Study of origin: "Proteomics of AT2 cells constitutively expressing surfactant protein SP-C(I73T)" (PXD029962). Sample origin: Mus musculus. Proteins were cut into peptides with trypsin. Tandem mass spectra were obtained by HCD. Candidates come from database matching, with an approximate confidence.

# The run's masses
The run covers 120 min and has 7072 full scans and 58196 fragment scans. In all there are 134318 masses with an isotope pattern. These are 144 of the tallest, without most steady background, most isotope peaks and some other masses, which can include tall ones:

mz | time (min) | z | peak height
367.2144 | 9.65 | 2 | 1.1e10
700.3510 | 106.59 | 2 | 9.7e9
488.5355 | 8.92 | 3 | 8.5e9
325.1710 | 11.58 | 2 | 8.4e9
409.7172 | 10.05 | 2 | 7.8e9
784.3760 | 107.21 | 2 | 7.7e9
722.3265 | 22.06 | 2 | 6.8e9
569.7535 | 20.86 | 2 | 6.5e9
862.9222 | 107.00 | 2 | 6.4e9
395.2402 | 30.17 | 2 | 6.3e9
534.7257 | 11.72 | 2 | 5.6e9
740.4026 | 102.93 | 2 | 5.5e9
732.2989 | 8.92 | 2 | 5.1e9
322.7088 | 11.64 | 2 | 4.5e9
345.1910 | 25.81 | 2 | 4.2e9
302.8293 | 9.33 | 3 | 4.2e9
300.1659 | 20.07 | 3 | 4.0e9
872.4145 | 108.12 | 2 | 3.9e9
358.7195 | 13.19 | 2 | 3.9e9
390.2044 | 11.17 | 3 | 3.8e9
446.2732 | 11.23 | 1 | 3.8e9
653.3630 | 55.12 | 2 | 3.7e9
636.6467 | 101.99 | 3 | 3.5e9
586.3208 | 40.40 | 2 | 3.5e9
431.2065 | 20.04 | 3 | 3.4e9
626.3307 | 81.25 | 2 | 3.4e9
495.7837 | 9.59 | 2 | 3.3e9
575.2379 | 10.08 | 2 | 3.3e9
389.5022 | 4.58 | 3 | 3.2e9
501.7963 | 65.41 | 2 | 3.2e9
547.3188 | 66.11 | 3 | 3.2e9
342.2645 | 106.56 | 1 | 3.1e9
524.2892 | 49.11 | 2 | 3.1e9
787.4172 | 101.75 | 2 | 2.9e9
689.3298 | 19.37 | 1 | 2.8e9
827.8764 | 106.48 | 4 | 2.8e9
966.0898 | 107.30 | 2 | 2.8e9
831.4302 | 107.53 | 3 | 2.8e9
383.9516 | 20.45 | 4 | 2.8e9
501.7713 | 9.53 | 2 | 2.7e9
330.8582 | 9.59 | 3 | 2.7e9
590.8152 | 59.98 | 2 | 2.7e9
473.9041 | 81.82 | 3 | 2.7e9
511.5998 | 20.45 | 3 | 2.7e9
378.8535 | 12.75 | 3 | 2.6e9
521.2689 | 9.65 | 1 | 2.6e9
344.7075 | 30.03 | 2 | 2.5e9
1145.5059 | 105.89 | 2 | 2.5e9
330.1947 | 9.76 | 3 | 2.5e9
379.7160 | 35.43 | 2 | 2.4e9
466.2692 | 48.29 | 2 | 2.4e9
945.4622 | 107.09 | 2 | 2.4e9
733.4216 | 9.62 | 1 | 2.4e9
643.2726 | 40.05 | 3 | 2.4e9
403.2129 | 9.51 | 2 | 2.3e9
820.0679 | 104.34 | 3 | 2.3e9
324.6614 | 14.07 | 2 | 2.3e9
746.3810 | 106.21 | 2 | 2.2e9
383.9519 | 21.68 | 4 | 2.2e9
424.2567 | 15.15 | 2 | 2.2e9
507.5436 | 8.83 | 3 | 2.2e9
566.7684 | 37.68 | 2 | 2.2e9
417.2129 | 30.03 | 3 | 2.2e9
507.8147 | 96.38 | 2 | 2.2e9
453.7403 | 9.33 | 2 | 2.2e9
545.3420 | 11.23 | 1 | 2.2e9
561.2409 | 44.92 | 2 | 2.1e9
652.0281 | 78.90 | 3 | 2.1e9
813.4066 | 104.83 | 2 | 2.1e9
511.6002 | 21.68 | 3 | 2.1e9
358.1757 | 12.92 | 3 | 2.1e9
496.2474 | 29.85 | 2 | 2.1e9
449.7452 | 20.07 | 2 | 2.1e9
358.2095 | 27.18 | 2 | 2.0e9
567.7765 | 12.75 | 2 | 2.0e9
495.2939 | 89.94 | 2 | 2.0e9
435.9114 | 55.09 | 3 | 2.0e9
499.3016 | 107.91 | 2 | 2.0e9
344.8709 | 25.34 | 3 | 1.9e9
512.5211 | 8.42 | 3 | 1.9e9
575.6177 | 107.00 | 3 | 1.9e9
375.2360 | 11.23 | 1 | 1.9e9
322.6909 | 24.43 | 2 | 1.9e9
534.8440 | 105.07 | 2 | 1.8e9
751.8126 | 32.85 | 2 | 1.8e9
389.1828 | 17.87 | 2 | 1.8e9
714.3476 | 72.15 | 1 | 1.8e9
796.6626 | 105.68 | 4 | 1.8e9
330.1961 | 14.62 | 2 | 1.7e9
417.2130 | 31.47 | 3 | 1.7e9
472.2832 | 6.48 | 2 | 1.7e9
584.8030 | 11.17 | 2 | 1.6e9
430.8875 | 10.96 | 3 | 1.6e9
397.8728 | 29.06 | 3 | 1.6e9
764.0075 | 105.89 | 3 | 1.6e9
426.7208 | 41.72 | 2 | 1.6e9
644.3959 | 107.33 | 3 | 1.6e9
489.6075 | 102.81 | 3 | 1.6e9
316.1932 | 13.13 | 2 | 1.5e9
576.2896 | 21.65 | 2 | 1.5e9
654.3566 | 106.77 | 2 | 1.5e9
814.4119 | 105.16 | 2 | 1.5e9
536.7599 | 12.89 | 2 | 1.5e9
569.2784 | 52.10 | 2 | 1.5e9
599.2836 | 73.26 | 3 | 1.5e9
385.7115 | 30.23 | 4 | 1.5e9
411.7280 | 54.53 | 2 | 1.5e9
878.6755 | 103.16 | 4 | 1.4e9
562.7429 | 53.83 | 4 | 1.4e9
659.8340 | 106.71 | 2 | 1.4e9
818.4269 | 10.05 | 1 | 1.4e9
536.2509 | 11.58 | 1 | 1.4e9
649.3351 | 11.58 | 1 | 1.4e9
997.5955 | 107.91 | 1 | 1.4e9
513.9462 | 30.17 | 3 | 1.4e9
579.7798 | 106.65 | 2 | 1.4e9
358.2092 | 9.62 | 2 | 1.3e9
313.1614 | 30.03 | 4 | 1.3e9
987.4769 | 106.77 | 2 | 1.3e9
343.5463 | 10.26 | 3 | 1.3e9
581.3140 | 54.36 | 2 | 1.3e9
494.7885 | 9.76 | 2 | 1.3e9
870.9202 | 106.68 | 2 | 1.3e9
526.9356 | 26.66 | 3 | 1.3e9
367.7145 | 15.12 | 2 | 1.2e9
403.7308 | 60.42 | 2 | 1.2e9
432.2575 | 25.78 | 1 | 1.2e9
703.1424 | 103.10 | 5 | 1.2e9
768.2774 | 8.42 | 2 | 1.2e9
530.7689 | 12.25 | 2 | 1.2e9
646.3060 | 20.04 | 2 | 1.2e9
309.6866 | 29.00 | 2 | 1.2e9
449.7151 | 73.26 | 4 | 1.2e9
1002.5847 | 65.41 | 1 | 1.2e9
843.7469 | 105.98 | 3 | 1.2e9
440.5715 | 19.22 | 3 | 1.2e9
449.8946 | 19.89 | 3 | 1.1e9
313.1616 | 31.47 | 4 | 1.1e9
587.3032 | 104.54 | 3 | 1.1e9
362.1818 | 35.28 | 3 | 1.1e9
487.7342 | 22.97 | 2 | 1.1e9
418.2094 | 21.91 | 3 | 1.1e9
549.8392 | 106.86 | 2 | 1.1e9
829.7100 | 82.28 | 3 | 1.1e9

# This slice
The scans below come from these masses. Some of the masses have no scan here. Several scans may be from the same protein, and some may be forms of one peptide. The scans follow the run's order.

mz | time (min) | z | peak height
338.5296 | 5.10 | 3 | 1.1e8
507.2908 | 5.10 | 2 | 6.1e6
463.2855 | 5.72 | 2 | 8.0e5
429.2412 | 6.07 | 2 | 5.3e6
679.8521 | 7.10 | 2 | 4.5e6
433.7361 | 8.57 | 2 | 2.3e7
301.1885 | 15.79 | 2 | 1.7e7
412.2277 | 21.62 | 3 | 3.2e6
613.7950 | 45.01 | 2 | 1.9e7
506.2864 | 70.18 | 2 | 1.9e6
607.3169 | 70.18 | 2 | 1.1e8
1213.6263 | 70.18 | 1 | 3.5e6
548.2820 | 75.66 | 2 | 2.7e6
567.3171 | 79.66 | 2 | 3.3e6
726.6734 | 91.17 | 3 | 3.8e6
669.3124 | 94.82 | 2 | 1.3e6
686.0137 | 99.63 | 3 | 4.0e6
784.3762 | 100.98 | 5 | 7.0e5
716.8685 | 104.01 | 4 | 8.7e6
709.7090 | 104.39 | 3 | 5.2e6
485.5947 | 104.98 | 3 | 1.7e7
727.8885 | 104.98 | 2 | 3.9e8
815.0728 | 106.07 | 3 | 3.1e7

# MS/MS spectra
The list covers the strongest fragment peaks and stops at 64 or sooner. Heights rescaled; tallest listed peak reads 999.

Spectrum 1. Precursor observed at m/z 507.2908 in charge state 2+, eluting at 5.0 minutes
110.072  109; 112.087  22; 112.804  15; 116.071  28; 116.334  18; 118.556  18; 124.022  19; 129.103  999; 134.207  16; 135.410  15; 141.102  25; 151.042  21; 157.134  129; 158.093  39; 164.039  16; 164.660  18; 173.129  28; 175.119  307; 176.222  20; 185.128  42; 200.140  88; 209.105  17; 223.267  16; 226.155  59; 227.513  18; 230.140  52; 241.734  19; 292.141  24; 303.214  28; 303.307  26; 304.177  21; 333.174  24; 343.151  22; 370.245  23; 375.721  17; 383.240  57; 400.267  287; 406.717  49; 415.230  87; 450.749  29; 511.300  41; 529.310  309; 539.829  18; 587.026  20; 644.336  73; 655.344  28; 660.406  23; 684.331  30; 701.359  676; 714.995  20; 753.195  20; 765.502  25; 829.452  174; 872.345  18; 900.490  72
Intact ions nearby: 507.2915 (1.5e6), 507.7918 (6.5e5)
Fragment matches:
y1 +R	175.119
y2 +K	303.214
y3 +P	400.267
y4 +E	529.310
y5 +D	644.336
y6 +G	701.359
y7 +K	829.452
y7++	415.230
y8 +A	900.490
y8++	450.749
b2 +LA	185.128
b4 +KG	370.245
y1-NH3	158.093
y3-NH3	383.240
y4-H2O	511.300
y6-NH3	684.331
y7-NH3++	406.717
a2	157.134
int(AK)	200.140
int(PK)	226.155
R-NH3 immonium	112.087
Peptide call: LAKGDEPKR
Conf.: very strong
Source protein: Histone H1.0 (H1-0, P10922)

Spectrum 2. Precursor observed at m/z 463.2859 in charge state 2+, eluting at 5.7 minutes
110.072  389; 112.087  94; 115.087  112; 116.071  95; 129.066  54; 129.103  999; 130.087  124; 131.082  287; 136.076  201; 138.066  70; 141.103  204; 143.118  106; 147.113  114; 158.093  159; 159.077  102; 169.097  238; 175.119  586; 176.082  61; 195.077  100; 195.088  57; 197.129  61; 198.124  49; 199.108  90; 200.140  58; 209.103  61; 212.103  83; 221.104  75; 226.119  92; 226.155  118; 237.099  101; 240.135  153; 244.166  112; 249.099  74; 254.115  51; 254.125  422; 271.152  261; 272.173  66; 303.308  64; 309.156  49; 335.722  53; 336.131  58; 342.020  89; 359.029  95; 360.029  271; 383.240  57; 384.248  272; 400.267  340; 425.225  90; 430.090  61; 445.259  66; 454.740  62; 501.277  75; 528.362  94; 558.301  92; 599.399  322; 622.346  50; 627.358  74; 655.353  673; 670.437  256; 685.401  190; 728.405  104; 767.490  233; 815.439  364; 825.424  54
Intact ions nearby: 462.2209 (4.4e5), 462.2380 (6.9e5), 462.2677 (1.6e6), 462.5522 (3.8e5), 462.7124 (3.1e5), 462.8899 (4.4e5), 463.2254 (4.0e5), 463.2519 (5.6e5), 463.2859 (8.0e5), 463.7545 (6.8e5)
Fragment matches:
y1 +R	175.119
y3 +PK	400.267
y4 +K	528.362
y5 +A	599.399
y6 +A	670.437
y6++	335.722
y7 +P	767.490
y7++	384.248
b2 +SA	159.077
y1-NH3	158.093
y3-NH3	383.240
b4-H2O	309.156
a2	131.082
int(APA)	240.135
R-NH3 immonium	112.087
Peptide call: SAPAAKPKR
Conf.: very strong
Source protein: Histone H1.0 (H1-0, P10922)

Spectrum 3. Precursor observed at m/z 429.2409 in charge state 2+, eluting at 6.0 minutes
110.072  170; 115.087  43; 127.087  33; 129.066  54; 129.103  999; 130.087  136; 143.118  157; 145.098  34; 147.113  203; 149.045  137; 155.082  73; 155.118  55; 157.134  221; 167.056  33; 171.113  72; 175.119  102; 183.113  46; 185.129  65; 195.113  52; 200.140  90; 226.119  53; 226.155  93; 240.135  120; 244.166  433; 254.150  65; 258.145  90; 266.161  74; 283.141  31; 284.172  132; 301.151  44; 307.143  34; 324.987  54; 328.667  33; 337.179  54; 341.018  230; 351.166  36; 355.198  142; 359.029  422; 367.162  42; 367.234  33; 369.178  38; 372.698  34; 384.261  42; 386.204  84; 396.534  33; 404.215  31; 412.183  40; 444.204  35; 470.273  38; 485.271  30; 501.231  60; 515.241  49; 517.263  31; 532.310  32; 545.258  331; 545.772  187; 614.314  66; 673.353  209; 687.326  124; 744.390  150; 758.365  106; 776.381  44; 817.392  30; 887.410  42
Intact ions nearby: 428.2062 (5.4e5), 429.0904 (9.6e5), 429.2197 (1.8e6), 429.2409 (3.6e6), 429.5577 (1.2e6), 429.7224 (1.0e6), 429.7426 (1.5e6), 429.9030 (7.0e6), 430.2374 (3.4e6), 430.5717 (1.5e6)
Against scan 1, this peptide measures about 156.10 Da lighter. Recurring here: that scan's b2. Moved by the same mass, divided by the ion's charge: scan 1's y2 to 147.113 (y1 here), y3 to 244.166 (y2 here), y6 to 545.258 (y5 here), y7 to 673.353 (y6 here), y7++ to 337.179 (y6++ here).
Fragment matches:
y1 +K	147.113
y2 +P	244.166
y5 +GDE	545.258
y6 +K	673.353
y6++	337.179
y7 +A	744.390
y7++	372.698
b2 +LA	185.129
b5 +KGD	485.271
b6 +E	614.314
y1-H2O	129.103
y1-NH3	130.087
y2-H2O	226.155
y3-H2O	355.198
y6-NH3++	328.667
a2	157.134
int(KGD)	301.151
Peptide call: LAKGDEPK
Conf.: very strong
Source protein: Histone H1.0 (H1-0, P10922)

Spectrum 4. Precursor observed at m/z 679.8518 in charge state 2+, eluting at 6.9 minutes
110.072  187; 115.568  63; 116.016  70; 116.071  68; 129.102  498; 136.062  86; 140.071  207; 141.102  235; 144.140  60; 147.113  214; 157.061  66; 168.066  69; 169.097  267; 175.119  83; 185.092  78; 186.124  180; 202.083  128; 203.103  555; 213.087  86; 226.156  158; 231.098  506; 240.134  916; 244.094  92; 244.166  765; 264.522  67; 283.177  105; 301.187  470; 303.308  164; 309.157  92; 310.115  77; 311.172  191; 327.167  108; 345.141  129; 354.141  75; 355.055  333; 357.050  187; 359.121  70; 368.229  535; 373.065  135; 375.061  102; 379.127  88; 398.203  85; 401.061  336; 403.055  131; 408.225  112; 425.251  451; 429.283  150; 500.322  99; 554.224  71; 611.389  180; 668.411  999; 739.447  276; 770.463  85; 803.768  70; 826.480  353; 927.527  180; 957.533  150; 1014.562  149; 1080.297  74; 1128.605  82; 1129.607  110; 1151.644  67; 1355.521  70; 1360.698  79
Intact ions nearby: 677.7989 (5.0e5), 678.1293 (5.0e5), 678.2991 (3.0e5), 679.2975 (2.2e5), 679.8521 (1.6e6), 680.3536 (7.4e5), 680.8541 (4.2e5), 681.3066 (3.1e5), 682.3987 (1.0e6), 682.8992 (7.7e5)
Fragment matches:
y1 +K	147.113
y2 +P	244.166
y3 +K[+57.0215]	429.283
y4 +A	500.322
y6 +PA	668.411
y7 +A	739.447
y8 +S	826.480
y9 +T	927.527
y10 +S	1014.562
y11 +N	1128.605
b2 +TE	231.098
b3 +N	345.141
y1-H2O	129.102
y2-H2O	226.156
b2-H2O	213.087
a2	203.103
int(APA)	240.134
int(APAA)	311.172
int(SAPA)	327.167
int(PAAK[+57.0215])	425.251
y11 13C	1129.607
Peptide call: TENSTSAPAAK[+57.0215]PK
Conf.: moderate
Source protein: Histone H1.0 (H1-0, P10922), if the peptide is right

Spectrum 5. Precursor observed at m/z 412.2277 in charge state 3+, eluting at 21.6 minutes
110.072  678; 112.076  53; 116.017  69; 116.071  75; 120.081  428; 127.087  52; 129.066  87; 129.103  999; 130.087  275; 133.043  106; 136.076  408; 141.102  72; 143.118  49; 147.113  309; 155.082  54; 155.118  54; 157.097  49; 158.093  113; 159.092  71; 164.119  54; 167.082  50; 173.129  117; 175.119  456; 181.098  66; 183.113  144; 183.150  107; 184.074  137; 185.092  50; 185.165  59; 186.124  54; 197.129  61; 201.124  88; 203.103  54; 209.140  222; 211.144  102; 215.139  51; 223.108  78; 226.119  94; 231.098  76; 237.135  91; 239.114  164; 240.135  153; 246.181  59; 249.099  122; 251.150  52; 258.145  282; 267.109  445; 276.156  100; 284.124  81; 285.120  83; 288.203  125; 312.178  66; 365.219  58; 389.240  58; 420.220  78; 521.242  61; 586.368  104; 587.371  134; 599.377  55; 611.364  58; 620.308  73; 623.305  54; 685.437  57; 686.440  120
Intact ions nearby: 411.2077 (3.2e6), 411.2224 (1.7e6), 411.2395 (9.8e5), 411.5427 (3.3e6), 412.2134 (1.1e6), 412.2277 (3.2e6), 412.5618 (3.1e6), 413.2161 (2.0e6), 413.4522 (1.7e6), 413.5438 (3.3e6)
Fragment matches: none made
Peptide call: unknown

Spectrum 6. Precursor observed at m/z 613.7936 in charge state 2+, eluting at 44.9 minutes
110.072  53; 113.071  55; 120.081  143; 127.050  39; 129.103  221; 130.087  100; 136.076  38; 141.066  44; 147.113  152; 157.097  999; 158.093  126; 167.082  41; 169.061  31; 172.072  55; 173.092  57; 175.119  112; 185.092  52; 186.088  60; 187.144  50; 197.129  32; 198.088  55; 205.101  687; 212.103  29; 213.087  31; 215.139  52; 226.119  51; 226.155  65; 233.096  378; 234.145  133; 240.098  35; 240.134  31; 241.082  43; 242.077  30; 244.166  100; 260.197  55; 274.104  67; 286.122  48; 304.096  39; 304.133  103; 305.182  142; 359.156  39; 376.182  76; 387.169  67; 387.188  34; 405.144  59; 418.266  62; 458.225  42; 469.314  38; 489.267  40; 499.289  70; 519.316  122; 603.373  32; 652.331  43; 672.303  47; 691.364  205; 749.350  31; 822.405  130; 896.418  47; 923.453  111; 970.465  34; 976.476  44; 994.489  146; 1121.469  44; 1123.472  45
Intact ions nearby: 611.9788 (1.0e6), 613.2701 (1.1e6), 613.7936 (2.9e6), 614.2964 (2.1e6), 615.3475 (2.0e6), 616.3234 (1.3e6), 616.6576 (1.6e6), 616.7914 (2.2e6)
Fragment matches:
y1 +K	147.113
y2 +S	234.145
y3 +A	305.182
y4 +L	418.266
y5 +T	519.316
y7 +GD	691.364
y8 +M	822.405
y9 +T	923.453
y10 +A	994.489
b2 +TM	233.096
b3 +A	304.133
y1-H2O	129.103
y1-NH3	130.087
y10-H2O	976.476
b3-H2O	286.122
b4-H2O	387.169
a2	205.101
int(AT)	173.092
int(TL-CO)	187.144
int(TL-H2O)	197.129
int(TL)	215.139
int(GDT)	274.104
int(MGD)	304.096
int(GDTL)	387.188
int(TMGD)	405.144
Peptide call: TMATMGDTLASK
Conf.: very strong
Source protein: Protein transport protein Sec16A (Sec16a, E9QAT4)

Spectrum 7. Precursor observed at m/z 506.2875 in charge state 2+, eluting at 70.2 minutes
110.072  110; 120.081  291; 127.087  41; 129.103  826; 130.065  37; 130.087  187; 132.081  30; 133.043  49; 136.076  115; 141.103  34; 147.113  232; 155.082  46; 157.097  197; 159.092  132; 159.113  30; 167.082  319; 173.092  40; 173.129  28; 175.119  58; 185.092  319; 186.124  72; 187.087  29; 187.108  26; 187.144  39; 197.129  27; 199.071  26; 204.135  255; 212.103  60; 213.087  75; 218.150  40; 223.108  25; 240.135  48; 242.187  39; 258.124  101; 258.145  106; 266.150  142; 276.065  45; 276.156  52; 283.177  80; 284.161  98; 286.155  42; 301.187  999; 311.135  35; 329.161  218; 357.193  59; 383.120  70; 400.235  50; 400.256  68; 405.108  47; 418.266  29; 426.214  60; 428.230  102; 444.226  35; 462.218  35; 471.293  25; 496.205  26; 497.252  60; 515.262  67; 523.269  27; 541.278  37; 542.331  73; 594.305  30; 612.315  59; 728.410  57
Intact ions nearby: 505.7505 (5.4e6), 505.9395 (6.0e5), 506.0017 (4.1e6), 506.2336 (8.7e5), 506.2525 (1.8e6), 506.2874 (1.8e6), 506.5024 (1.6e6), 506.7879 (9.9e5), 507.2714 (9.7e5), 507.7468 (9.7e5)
Fragment matches:
y1 +K	147.113
y2 +G	204.135
y3 +P	301.187
y4 +V	400.256
y5 +A	471.293
y6 +A	542.331
y7 +W	728.410
b2 +PS	185.092
b3 +V	284.161
b5 +WA	541.278
b6 +A	612.315
y1-H2O	129.103
y1-NH3	130.087
y2-H2O	186.124
y2-NH3	187.108
y3-H2O	283.177
b2-H2O	167.082
b3-H2O	266.150
b5-H2O	523.269
b6-H2O	594.305
a2	157.097
int(PG-CO)	127.087
int(PG)	155.082
int(VP)	197.129
int(WA)	258.124
int(VW)	286.155
int(WAA)	329.161
int(VWA)	357.193
int(VWAA)	428.230
int(SVWA)	444.226
W immonium	159.092
Peptide call: PSVWAAVPGK
Conf.: very strong
Source protein: Profilin-1 (Pfn1, P62962)

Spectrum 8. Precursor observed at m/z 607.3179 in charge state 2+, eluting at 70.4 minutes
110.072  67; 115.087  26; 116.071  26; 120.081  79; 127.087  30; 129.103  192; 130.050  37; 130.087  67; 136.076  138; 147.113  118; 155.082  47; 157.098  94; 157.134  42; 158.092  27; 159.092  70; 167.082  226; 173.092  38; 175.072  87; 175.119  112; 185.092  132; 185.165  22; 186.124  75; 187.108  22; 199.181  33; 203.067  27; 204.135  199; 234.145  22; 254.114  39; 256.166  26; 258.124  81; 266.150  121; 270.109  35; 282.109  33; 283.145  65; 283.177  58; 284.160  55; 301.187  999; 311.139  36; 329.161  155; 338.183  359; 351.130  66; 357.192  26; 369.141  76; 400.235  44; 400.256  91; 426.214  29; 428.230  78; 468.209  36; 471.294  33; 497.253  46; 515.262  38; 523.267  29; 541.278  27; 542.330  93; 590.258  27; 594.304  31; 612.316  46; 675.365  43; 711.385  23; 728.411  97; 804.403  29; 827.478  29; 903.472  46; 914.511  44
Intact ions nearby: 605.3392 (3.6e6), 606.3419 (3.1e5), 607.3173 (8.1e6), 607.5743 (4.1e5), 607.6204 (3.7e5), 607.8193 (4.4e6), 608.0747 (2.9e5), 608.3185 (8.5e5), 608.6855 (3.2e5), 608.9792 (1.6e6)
Compared with scan 7, the neutral mass is about 202.06 Da heavier. The two peak together, so the shorter may have broken off the longer in the ion source. Recurring here: scan 7's y1, y2, y3, y4, y5, y6 and y7.
Fragment matches:
y1 +K	147.113
y2 +G	204.135
y3 +P	301.187
y4 +V	400.256
y5 +A	471.294
y6 +A	542.330
y7 +W	728.411
y8 +V	827.478
y9 +S	914.511
b2 +DS	203.067
y1-H2O	129.103
y1-NH3	130.087
y2-H2O	186.124
y2-NH3	187.108
y3-H2O	283.177
y3-NH3	284.160
y7-NH3	711.385
b3-H2O	282.109
b4-H2O	369.141
b5-H2O	468.209
a2	175.072
int(PG-CO)	127.087
int(PG)	155.082
int(SP-CO)	157.098
int(SP-H2O)	167.082
int(SP)	185.092
int(WA)	258.124
int(WAA)	329.161
int(VWA)	357.192
int(VWAA)	428.230
int(PSVWA)	541.278
int(PSVWAA)	612.316
W immonium	159.092
Peptide call: DSPSVWAAVPGK
Conf.: very strong
Source protein: Profilin-1 (Pfn1, P62962)

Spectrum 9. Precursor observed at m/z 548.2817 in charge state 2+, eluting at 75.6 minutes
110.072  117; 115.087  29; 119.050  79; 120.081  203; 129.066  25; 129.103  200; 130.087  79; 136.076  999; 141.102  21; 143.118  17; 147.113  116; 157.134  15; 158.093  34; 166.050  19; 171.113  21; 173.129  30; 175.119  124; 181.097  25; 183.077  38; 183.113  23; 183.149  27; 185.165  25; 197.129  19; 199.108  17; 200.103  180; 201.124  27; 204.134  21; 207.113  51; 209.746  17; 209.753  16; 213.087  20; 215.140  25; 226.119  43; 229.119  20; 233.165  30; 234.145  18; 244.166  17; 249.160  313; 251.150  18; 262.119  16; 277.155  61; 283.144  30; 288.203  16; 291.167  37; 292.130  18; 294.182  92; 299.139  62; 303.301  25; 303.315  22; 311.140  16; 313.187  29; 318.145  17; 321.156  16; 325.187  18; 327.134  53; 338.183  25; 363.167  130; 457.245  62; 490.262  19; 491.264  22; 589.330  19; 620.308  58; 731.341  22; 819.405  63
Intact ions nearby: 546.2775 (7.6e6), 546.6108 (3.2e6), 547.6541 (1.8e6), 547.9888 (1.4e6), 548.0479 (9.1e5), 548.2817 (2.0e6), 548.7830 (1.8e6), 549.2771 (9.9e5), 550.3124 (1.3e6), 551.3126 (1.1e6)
Fragment matches:
y1 +K	147.113
y2 +F	294.182
y3 +Y	457.245
y4 +Y	620.308
y6 +AQ	819.405
b2 +YL	277.155
y1-H2O	129.103
y1-NH3	130.087
y5-NH3	731.341
a2	249.160
int(AQ)	200.103
int(YF-CO)	283.144
int(QY)	292.130
int(YY-CO)	299.139
int(YF)	311.140
int(LAQ)	313.187
int(YY)	327.134
int(AQY)	363.167
F immonium	120.081
Y immonium	136.076
Peptide call: YLAQYYFK
Conf.: very strong
Source protein: Cell division cycle protein 23 homolog (Cdc23, Q8BGZ4)

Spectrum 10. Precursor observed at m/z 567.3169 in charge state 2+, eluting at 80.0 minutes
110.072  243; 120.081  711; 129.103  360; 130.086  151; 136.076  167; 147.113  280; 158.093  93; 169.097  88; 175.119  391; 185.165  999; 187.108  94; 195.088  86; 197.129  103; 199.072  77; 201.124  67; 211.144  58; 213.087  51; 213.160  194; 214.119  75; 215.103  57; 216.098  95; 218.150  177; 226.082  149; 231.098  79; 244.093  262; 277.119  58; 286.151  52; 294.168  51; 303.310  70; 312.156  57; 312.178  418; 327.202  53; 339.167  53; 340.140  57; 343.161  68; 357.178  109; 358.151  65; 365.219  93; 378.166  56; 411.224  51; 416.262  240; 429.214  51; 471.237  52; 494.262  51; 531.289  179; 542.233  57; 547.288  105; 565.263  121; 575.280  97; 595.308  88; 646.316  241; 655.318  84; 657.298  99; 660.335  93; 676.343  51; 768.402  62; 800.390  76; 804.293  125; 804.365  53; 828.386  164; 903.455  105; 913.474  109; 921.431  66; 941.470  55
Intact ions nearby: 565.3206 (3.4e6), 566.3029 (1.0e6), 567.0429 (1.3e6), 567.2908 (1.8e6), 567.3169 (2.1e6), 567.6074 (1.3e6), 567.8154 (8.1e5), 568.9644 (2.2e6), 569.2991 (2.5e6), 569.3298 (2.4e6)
Fragment matches: none made
Peptide call: none found
A peptide near this m/z would explain some peaks: VDVERDNLIDDLQR/3 at m/z 567.29, with y1 175.119, b2 215.103, y3 416.262, y4 531.289, y5 646.316, b7 828.386, b8 941.470

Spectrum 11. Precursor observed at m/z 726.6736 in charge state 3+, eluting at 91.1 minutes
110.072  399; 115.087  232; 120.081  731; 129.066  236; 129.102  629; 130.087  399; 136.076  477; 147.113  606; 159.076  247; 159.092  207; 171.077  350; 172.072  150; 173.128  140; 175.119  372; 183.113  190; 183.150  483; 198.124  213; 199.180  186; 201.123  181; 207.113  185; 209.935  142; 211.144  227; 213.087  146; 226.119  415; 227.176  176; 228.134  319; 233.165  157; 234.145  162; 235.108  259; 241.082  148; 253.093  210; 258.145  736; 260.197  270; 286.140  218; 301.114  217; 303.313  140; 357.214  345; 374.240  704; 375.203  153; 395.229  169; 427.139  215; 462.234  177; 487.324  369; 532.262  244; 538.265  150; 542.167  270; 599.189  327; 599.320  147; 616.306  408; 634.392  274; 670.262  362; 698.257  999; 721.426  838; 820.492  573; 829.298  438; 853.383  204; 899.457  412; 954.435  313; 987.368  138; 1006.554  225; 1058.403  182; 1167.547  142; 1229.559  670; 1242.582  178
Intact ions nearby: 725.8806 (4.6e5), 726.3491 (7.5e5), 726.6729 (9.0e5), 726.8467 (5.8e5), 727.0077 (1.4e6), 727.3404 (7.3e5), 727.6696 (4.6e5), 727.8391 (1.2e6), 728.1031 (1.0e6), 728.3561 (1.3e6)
Fragment matches:
y1 +K	147.113
y2 +I	260.197
y3 +N	374.240
y4 +I	487.324
y5 +F	634.392
y6 +S	721.426
y7 +V	820.492
y9 +GE	1006.554
b3 +C[+57.0215]EH	427.139
b4 +D	542.167
b5 +G	599.189
b6 +V	698.257
b7 +M	829.298
b9 +TG	987.368
b10 +A	1058.403
y1-H2O	129.102
y1-NH3	130.087
y3-NH3	357.214
a6	670.262
int(GA)	129.066
int(TG)	159.076
int(NG)	172.072
int(SF-CO)	207.113
int(IN)	228.134
int(SF)	235.108
int(HD)	253.093
int(GEV)	286.140
int(NGE)	301.114
int(FIN)	375.203
int(SFIN)	462.234
H immonium	110.072
F immonium	120.081
Peptide call: C[+57.0215]EHDGVMTGANGEVSFINIK
Conf.: very strong
Source protein: Eukaryotic translation initiation factor 3 subunit D (Eif3d, O70194)

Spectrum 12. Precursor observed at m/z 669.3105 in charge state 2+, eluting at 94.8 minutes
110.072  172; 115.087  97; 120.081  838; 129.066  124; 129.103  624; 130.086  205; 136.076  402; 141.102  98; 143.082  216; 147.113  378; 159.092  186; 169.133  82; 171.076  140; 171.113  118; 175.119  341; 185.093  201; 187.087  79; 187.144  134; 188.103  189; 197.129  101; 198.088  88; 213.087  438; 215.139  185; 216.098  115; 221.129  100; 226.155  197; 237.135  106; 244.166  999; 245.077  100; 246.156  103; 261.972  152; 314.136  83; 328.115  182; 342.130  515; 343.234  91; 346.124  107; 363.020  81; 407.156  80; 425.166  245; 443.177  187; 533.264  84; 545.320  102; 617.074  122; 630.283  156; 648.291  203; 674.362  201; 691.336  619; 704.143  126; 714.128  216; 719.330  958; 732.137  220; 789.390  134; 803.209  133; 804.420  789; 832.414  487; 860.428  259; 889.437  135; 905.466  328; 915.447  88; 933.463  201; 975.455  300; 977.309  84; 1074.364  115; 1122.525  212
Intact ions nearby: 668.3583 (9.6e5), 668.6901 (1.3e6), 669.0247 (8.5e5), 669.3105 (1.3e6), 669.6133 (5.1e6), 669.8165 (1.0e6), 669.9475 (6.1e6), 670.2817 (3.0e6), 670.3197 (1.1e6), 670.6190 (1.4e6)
Fragment matches:
y1 +R	175.119
y2 +A	246.156
y4 +LW	545.320
y5 +E	674.362
y6 +D	789.390
y7 +A	860.428
y8 +D	975.455
y9 +F	1122.525
b2 +NT	216.098
b2-H2O	198.088
a2	188.103
F immonium	120.081
W immonium	159.092
Peptide call: NTFDADELWAR
Conf.: very strong
Source protein: Unconventional prefoldin RPB5 interactor (Uri1, Q3TLD5)

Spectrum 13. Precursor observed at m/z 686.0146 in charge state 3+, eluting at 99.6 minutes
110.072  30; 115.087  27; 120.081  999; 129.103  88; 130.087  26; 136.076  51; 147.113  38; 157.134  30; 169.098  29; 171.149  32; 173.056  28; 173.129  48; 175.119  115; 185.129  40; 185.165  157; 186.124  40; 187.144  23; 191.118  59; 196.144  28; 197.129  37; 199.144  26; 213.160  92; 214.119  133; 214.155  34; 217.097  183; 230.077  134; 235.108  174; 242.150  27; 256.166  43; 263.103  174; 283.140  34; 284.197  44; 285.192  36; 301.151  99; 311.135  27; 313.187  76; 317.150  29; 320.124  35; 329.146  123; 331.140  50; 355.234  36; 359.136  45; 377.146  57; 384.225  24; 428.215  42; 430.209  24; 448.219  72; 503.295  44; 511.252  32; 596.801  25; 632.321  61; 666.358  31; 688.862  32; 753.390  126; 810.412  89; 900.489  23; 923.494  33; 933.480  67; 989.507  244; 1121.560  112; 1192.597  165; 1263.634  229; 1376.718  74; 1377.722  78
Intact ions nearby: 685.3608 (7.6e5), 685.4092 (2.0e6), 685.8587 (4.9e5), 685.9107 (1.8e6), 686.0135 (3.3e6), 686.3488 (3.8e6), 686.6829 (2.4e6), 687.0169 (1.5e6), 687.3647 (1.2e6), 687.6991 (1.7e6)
Fragment matches:
y1 +R	175.119
y5	503.295
y6 +Y	666.358
y7 +S	753.390
y8 +G	810.412
y9 +L	923.494
b2 +FD	263.103
b3 +G	320.124
b4 +G	377.146
b4-H2O	359.136
a2	235.108
int(GGV)	214.119
int(DGG)	230.077
int(GVV)	256.166
int(VIA)	284.197
int(GGVV)	313.187
int(DGGV)	329.146
int(VIAA)	355.234
F immonium	120.081
Y immonium	136.076
Peptide call: FDGGVVIAADM[+57.0215]LGSYGSLAR
Conf.: very weak
Competing matches: [+57.0215]-FDGGVVIAADMLGSYGSLAR, very weak
The peaks do not settle the modification site.
Source protein: Proteasome subunit beta type-4 (Psmb4, P99026), if the peptide is right

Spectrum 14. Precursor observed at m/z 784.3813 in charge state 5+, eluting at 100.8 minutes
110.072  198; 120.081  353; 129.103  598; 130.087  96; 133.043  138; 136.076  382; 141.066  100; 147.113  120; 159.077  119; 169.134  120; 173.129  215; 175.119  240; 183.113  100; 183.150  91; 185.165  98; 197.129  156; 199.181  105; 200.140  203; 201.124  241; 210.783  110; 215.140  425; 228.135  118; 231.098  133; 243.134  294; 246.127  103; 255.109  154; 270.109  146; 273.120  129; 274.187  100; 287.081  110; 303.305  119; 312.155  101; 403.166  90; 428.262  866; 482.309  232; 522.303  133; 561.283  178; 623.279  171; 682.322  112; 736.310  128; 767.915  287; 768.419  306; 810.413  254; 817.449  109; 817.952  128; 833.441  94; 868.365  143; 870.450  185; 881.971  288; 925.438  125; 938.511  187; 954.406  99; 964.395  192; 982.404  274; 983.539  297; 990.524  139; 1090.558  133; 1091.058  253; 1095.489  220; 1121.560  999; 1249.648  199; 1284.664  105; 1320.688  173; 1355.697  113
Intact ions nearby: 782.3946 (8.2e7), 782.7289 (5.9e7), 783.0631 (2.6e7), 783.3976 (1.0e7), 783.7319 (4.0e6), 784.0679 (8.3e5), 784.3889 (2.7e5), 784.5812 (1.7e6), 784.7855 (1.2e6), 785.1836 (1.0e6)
Fragment matches:
y1 +R	175.119
y5	682.322
y6 +K	810.413
y7 +D	925.438
y9 +PV	1121.560
y9++	561.283
y10 +K	1249.648
y11 +A	1320.688
y13++ +TL	767.915
y14++ +V	817.449
y15++ +E	881.971
y16++ +L	938.511
y19++ +GSC[+57.0215]	1090.558
b6	623.279
b8 +MN	868.365
b9 +N	982.404
b10 +L	1095.489
b7-H2O	736.310
b9-H2O	964.395
a9	954.406
int(NGT-H2O)	255.109
int(NGT)	273.120
int(PVD)	312.155
int(C[+57.0215]LE)	403.166
H immonium	110.072
C(cam) immonium	133.043
Y immonium	136.076
y13++ 13C	768.419
y14++ 13C	817.952
y19++ 13C	1091.058
Peptide call: EDAVHAMNNLNGTELEGSC[+57.0215]LEVTLAKPVDKEQYSR
Conf.: strong
Source protein: RNA-binding protein 47 (Rbm47, Q91WT8)

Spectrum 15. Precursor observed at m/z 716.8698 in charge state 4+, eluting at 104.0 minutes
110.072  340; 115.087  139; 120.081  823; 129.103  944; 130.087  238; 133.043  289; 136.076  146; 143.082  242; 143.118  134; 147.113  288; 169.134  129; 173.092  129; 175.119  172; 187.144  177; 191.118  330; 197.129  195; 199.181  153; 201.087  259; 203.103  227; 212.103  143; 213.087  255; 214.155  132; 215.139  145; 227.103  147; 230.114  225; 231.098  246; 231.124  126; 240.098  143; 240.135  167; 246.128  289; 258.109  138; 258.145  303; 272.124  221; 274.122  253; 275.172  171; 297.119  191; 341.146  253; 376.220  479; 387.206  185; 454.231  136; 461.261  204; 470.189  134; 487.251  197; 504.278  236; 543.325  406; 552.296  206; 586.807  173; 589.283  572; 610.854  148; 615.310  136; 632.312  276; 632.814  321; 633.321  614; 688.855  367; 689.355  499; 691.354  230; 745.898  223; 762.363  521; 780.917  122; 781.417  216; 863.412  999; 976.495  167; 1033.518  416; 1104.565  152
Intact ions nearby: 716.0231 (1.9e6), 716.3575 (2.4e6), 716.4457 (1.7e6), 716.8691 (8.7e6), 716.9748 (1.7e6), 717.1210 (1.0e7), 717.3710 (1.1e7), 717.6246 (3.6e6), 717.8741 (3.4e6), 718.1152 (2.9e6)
Fragment matches:
y1 +K	147.113
y2 +Q	275.172
y3 +T	376.220
y4 +Q	504.278
y5 +E	633.321
y6 +E	762.363
y7 +T	863.412
y8 +L	976.495
y9 +G	1033.518
y10 +A	1104.565
b6	691.354
b6+++	231.124
b10++	552.296
b11++ +C[+57.0215]	632.312
b12++ +L	688.855
b14++ +IA	780.917
y1-H2O	129.103
y1-NH3	130.087
y2-NH3	258.145
y4-NH3	487.251
y5-H2O	615.310
b4-H2O	461.261
int(EAG-H2O)	240.098
int(EAG)	258.109
int(AAE)	272.124
int(LC[+57.0215]L)	387.206
H immonium	110.072
C(cam) immonium	133.043
b11++ 13C	632.814
b12++ 13C	689.355
b14++ 13C	781.417
Peptide call: VNKHPDPTTLC[+57.0215]LIAAEAGLTEEQTQK
Conf.: very strong
Source protein: Homeodomain-only protein (Hopx, Q8R1H0)

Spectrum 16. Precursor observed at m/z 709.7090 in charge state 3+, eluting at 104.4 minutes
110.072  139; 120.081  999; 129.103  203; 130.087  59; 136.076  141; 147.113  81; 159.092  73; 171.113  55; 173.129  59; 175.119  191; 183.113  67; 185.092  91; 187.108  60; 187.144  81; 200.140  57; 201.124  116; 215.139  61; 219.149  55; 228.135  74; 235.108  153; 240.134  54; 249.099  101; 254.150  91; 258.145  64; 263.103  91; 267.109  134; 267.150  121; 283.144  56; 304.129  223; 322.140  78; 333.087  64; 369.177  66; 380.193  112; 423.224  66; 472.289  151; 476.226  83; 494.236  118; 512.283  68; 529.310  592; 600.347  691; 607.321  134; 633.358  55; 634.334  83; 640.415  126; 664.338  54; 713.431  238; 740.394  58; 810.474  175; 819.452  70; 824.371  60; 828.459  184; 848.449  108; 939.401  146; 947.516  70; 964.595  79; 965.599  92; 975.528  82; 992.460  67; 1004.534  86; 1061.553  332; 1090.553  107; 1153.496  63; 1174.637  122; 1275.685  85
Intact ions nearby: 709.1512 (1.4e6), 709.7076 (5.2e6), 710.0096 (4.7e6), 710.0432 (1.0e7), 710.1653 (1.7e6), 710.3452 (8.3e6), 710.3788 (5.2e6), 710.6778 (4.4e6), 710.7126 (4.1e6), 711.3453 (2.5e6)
Fragment matches:
y1 +R	175.119
y5	634.334
y6 +K[+57.0215]	819.452
y7 +Q	947.516
y8 +G	1004.534
y9 +G	1061.553
y10 +L	1174.637
y11 +T	1275.685
b3 +SSF	322.140
b3-H2O	304.129
int(LGG)	228.135
F immonium	120.081
Peptide call: SSFFVNGLTLGGQK[+57.0215]C[+57.0215]SVIR
Conf.: strong
Source protein: Profilin-1 (Pfn1, P62962)

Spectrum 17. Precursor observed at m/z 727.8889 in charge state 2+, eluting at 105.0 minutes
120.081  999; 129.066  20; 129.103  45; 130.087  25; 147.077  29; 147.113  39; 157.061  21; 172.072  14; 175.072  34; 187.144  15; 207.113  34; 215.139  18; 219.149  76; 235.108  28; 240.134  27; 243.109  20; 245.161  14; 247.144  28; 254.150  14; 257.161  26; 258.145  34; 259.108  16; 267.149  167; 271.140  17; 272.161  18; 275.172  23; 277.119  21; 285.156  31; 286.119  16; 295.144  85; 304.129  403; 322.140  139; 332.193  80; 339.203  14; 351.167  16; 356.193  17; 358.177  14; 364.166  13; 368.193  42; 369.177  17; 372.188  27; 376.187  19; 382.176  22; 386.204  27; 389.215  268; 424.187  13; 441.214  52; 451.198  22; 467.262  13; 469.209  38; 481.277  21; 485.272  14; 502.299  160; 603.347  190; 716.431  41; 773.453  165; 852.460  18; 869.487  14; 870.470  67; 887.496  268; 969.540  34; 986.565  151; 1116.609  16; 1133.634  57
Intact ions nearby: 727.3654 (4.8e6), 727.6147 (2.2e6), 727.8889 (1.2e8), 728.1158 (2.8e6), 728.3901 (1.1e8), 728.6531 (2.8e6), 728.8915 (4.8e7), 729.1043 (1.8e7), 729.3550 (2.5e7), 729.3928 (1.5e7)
Relative to scan 16, this peptide measures about 672.34 Da lighter. The peaks in common include that scan's b3. Shifted by that mass: that scan's y6 to 147.113 (y1 here), y7 to 275.172 (y2 here), y8 to 332.193 (y3 here), y9 to 389.215 (y4 here), y10 to 502.299 (y5 here).
Fragment matches:
y1 +K	147.113
y2 +Q	275.172
y3 +G	332.193
y4 +G	389.215
y5 +L	502.299
y6 +T	603.347
y7 +L	716.431
y8 +G	773.453
y9 +N	887.496
y10 +V	986.565
y11 +F	1133.634
b2 +SS	175.072
b3 +F	322.140
b4 +F	469.209
y1-H2O	129.103
y1-NH3	130.087
y2-H2O	257.161
y2-NH3	258.145
y4-NH3	372.188
y5-NH3	485.272
y9-H2O	869.487
y9-NH3	870.470
y10-NH3	969.540
y11-NH3	1116.609
b2-H2O	157.061
b3-H2O	304.129
b4-H2O	451.198
a2	147.077
a4	441.214
int(NG)	172.072
int(LT-CO)	187.144
int(SF-CO)	207.113
int(LT)	215.139
int(FV-CO)	219.149
int(SF)	235.108
int(GGQ)	243.109
int(FV)	247.144
int(GLT-H2O)	254.150
int(FF-CO)	267.149
int(VNG)	271.140
int(GLT)	272.161
int(NGL)	285.156
int(FF)	295.144
int(LGGQ)	356.193
int(SFF-H2O)	364.166
int(SFF)	382.176
int(NGLT)	386.204
F immonium	120.081
Peptide call: SSFFVNGLTLGGQK
Conf.: very strong
Source protein: Profilin-1 (Pfn1, P62962)

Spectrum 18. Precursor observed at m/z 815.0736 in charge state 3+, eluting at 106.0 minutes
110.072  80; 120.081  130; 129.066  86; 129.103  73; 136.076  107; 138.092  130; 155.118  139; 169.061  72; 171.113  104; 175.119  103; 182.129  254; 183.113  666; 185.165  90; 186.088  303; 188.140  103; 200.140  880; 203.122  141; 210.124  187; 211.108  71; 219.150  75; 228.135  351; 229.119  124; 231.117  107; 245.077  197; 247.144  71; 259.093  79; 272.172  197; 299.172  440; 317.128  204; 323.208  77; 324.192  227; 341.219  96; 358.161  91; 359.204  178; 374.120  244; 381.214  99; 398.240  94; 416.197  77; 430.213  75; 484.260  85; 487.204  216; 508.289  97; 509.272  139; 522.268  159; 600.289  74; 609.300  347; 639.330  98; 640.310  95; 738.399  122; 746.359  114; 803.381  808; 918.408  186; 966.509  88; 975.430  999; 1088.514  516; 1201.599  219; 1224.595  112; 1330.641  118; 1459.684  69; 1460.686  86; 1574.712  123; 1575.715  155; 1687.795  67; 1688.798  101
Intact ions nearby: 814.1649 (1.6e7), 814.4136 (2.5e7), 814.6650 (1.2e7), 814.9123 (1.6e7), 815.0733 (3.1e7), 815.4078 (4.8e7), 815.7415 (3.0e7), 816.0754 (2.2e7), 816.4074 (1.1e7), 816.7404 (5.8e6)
Fragment matches:
y1 +R	175.119
y2 +P	272.172
y3 +S	359.204
y4 +Y	522.268
y5 +S	609.300
y6 +H	746.359
y7 +G	803.381
y8 +D	918.408
y9 +G	975.430
y10 +L	1088.514
y11 +L	1201.599
y12 +E	1330.641
y13 +E	1459.684
y14 +D	1574.712
y15 +I	1687.795
b2 +QV	228.135
b3 +L	341.219
b4 +G	398.240
b2-H2O	210.124
b2-NH3	211.108
b3-H2O	323.208
b3-NH3	324.192
b4-NH3	381.214
b5-H2O	508.289
b5-NH3	509.272
b6-H2O	639.330
b6-NH3	640.310
b7-H2O	738.399
b9-H2O	966.509
b11-H2O	1224.595
a2	200.140
int(LG)	171.113
int(GQ)	186.088
int(MV-CO)	203.122
int(ID)	229.119
int(MV)	231.117
int(DE)	245.077
int(EE)	259.093
int(LGQ)	299.172
int(GQM)	317.128
int(IDE)	358.161
int(DEE)	374.120
int(GQMV)	416.197
int(LGQM)	430.213
int(IDEE)	487.204
H immonium	110.072
Y immonium	136.076
y13 13C	1460.686
y14 13C	1575.715
y15 13C	1688.798
Peptide call: QVLGQMVIDEELLGDGHSYSPR
Conf.: very strong
Source protein: Proteasome subunit beta type-4 (Psmb4, P99026)

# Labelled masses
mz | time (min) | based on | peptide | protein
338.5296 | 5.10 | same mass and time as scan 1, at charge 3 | LAKGDEPKR | H1-0
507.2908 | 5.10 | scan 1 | LAKGDEPKR | H1-0
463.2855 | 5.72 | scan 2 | SAPAAKPKR | H1-0
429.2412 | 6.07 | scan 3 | LAKGDEPK | H1-0
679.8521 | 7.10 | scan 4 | TENSTSAPAAK[+57.0215]PK (uncertain) | H1-0, if the peptide is right
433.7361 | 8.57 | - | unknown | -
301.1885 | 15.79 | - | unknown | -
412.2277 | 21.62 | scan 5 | unknown | -
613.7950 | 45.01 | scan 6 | TMATMGDTLASK | Sec16a
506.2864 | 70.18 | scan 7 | PSVWAAVPGK | Pfn1
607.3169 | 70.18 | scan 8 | DSPSVWAAVPGK | Pfn1
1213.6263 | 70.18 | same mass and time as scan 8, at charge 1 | DSPSVWAAVPGK | Pfn1
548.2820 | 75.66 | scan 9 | YLAQYYFK | Cdc23
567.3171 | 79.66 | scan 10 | unknown | -
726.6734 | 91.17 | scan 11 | C[+57.0215]EHDGVMTGANGEVSFINIK | Eif3d
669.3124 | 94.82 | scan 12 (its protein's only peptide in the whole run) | NTFDADELWAR | Uri1 (rests on one peptide)
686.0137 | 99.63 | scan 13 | FDGGVVIAADM[+57.0215]LGSYGSLAR (only a guess) | Psmb4, if the peptide is right
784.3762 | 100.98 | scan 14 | EDAVHAMNNLNGTELEGSC[+57.0215]LEVTLAKPVDKEQYSR | Rbm47
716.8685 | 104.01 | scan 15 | VNKHPDPTTLC[+57.0215]LIAAEAGLTEEQTQK | Hopx
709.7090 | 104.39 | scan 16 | SSFFVNGLTLGGQK[+57.0215]C[+57.0215]SVIR | Pfn1
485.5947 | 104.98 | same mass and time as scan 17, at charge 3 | SSFFVNGLTLGGQK | Pfn1
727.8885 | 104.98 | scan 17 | SSFFVNGLTLGGQK | Pfn1
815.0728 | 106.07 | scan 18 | QVLGQMVIDEELLGDGHSYSPR | Psmb4

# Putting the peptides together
- Scans 1, 2 and 3: 3 peptides of Histone H1.0 (H1-0, P10922). These scans cover residues 7-15 and 95-103 of its 194 residues. Scan 4 may belong here too.
- Scans 7, 8, 16 and 17: 4 peptides of Profilin-1 (Pfn1, P62962). These scans cover residues 27-38 and 57-75 of its 140 residues.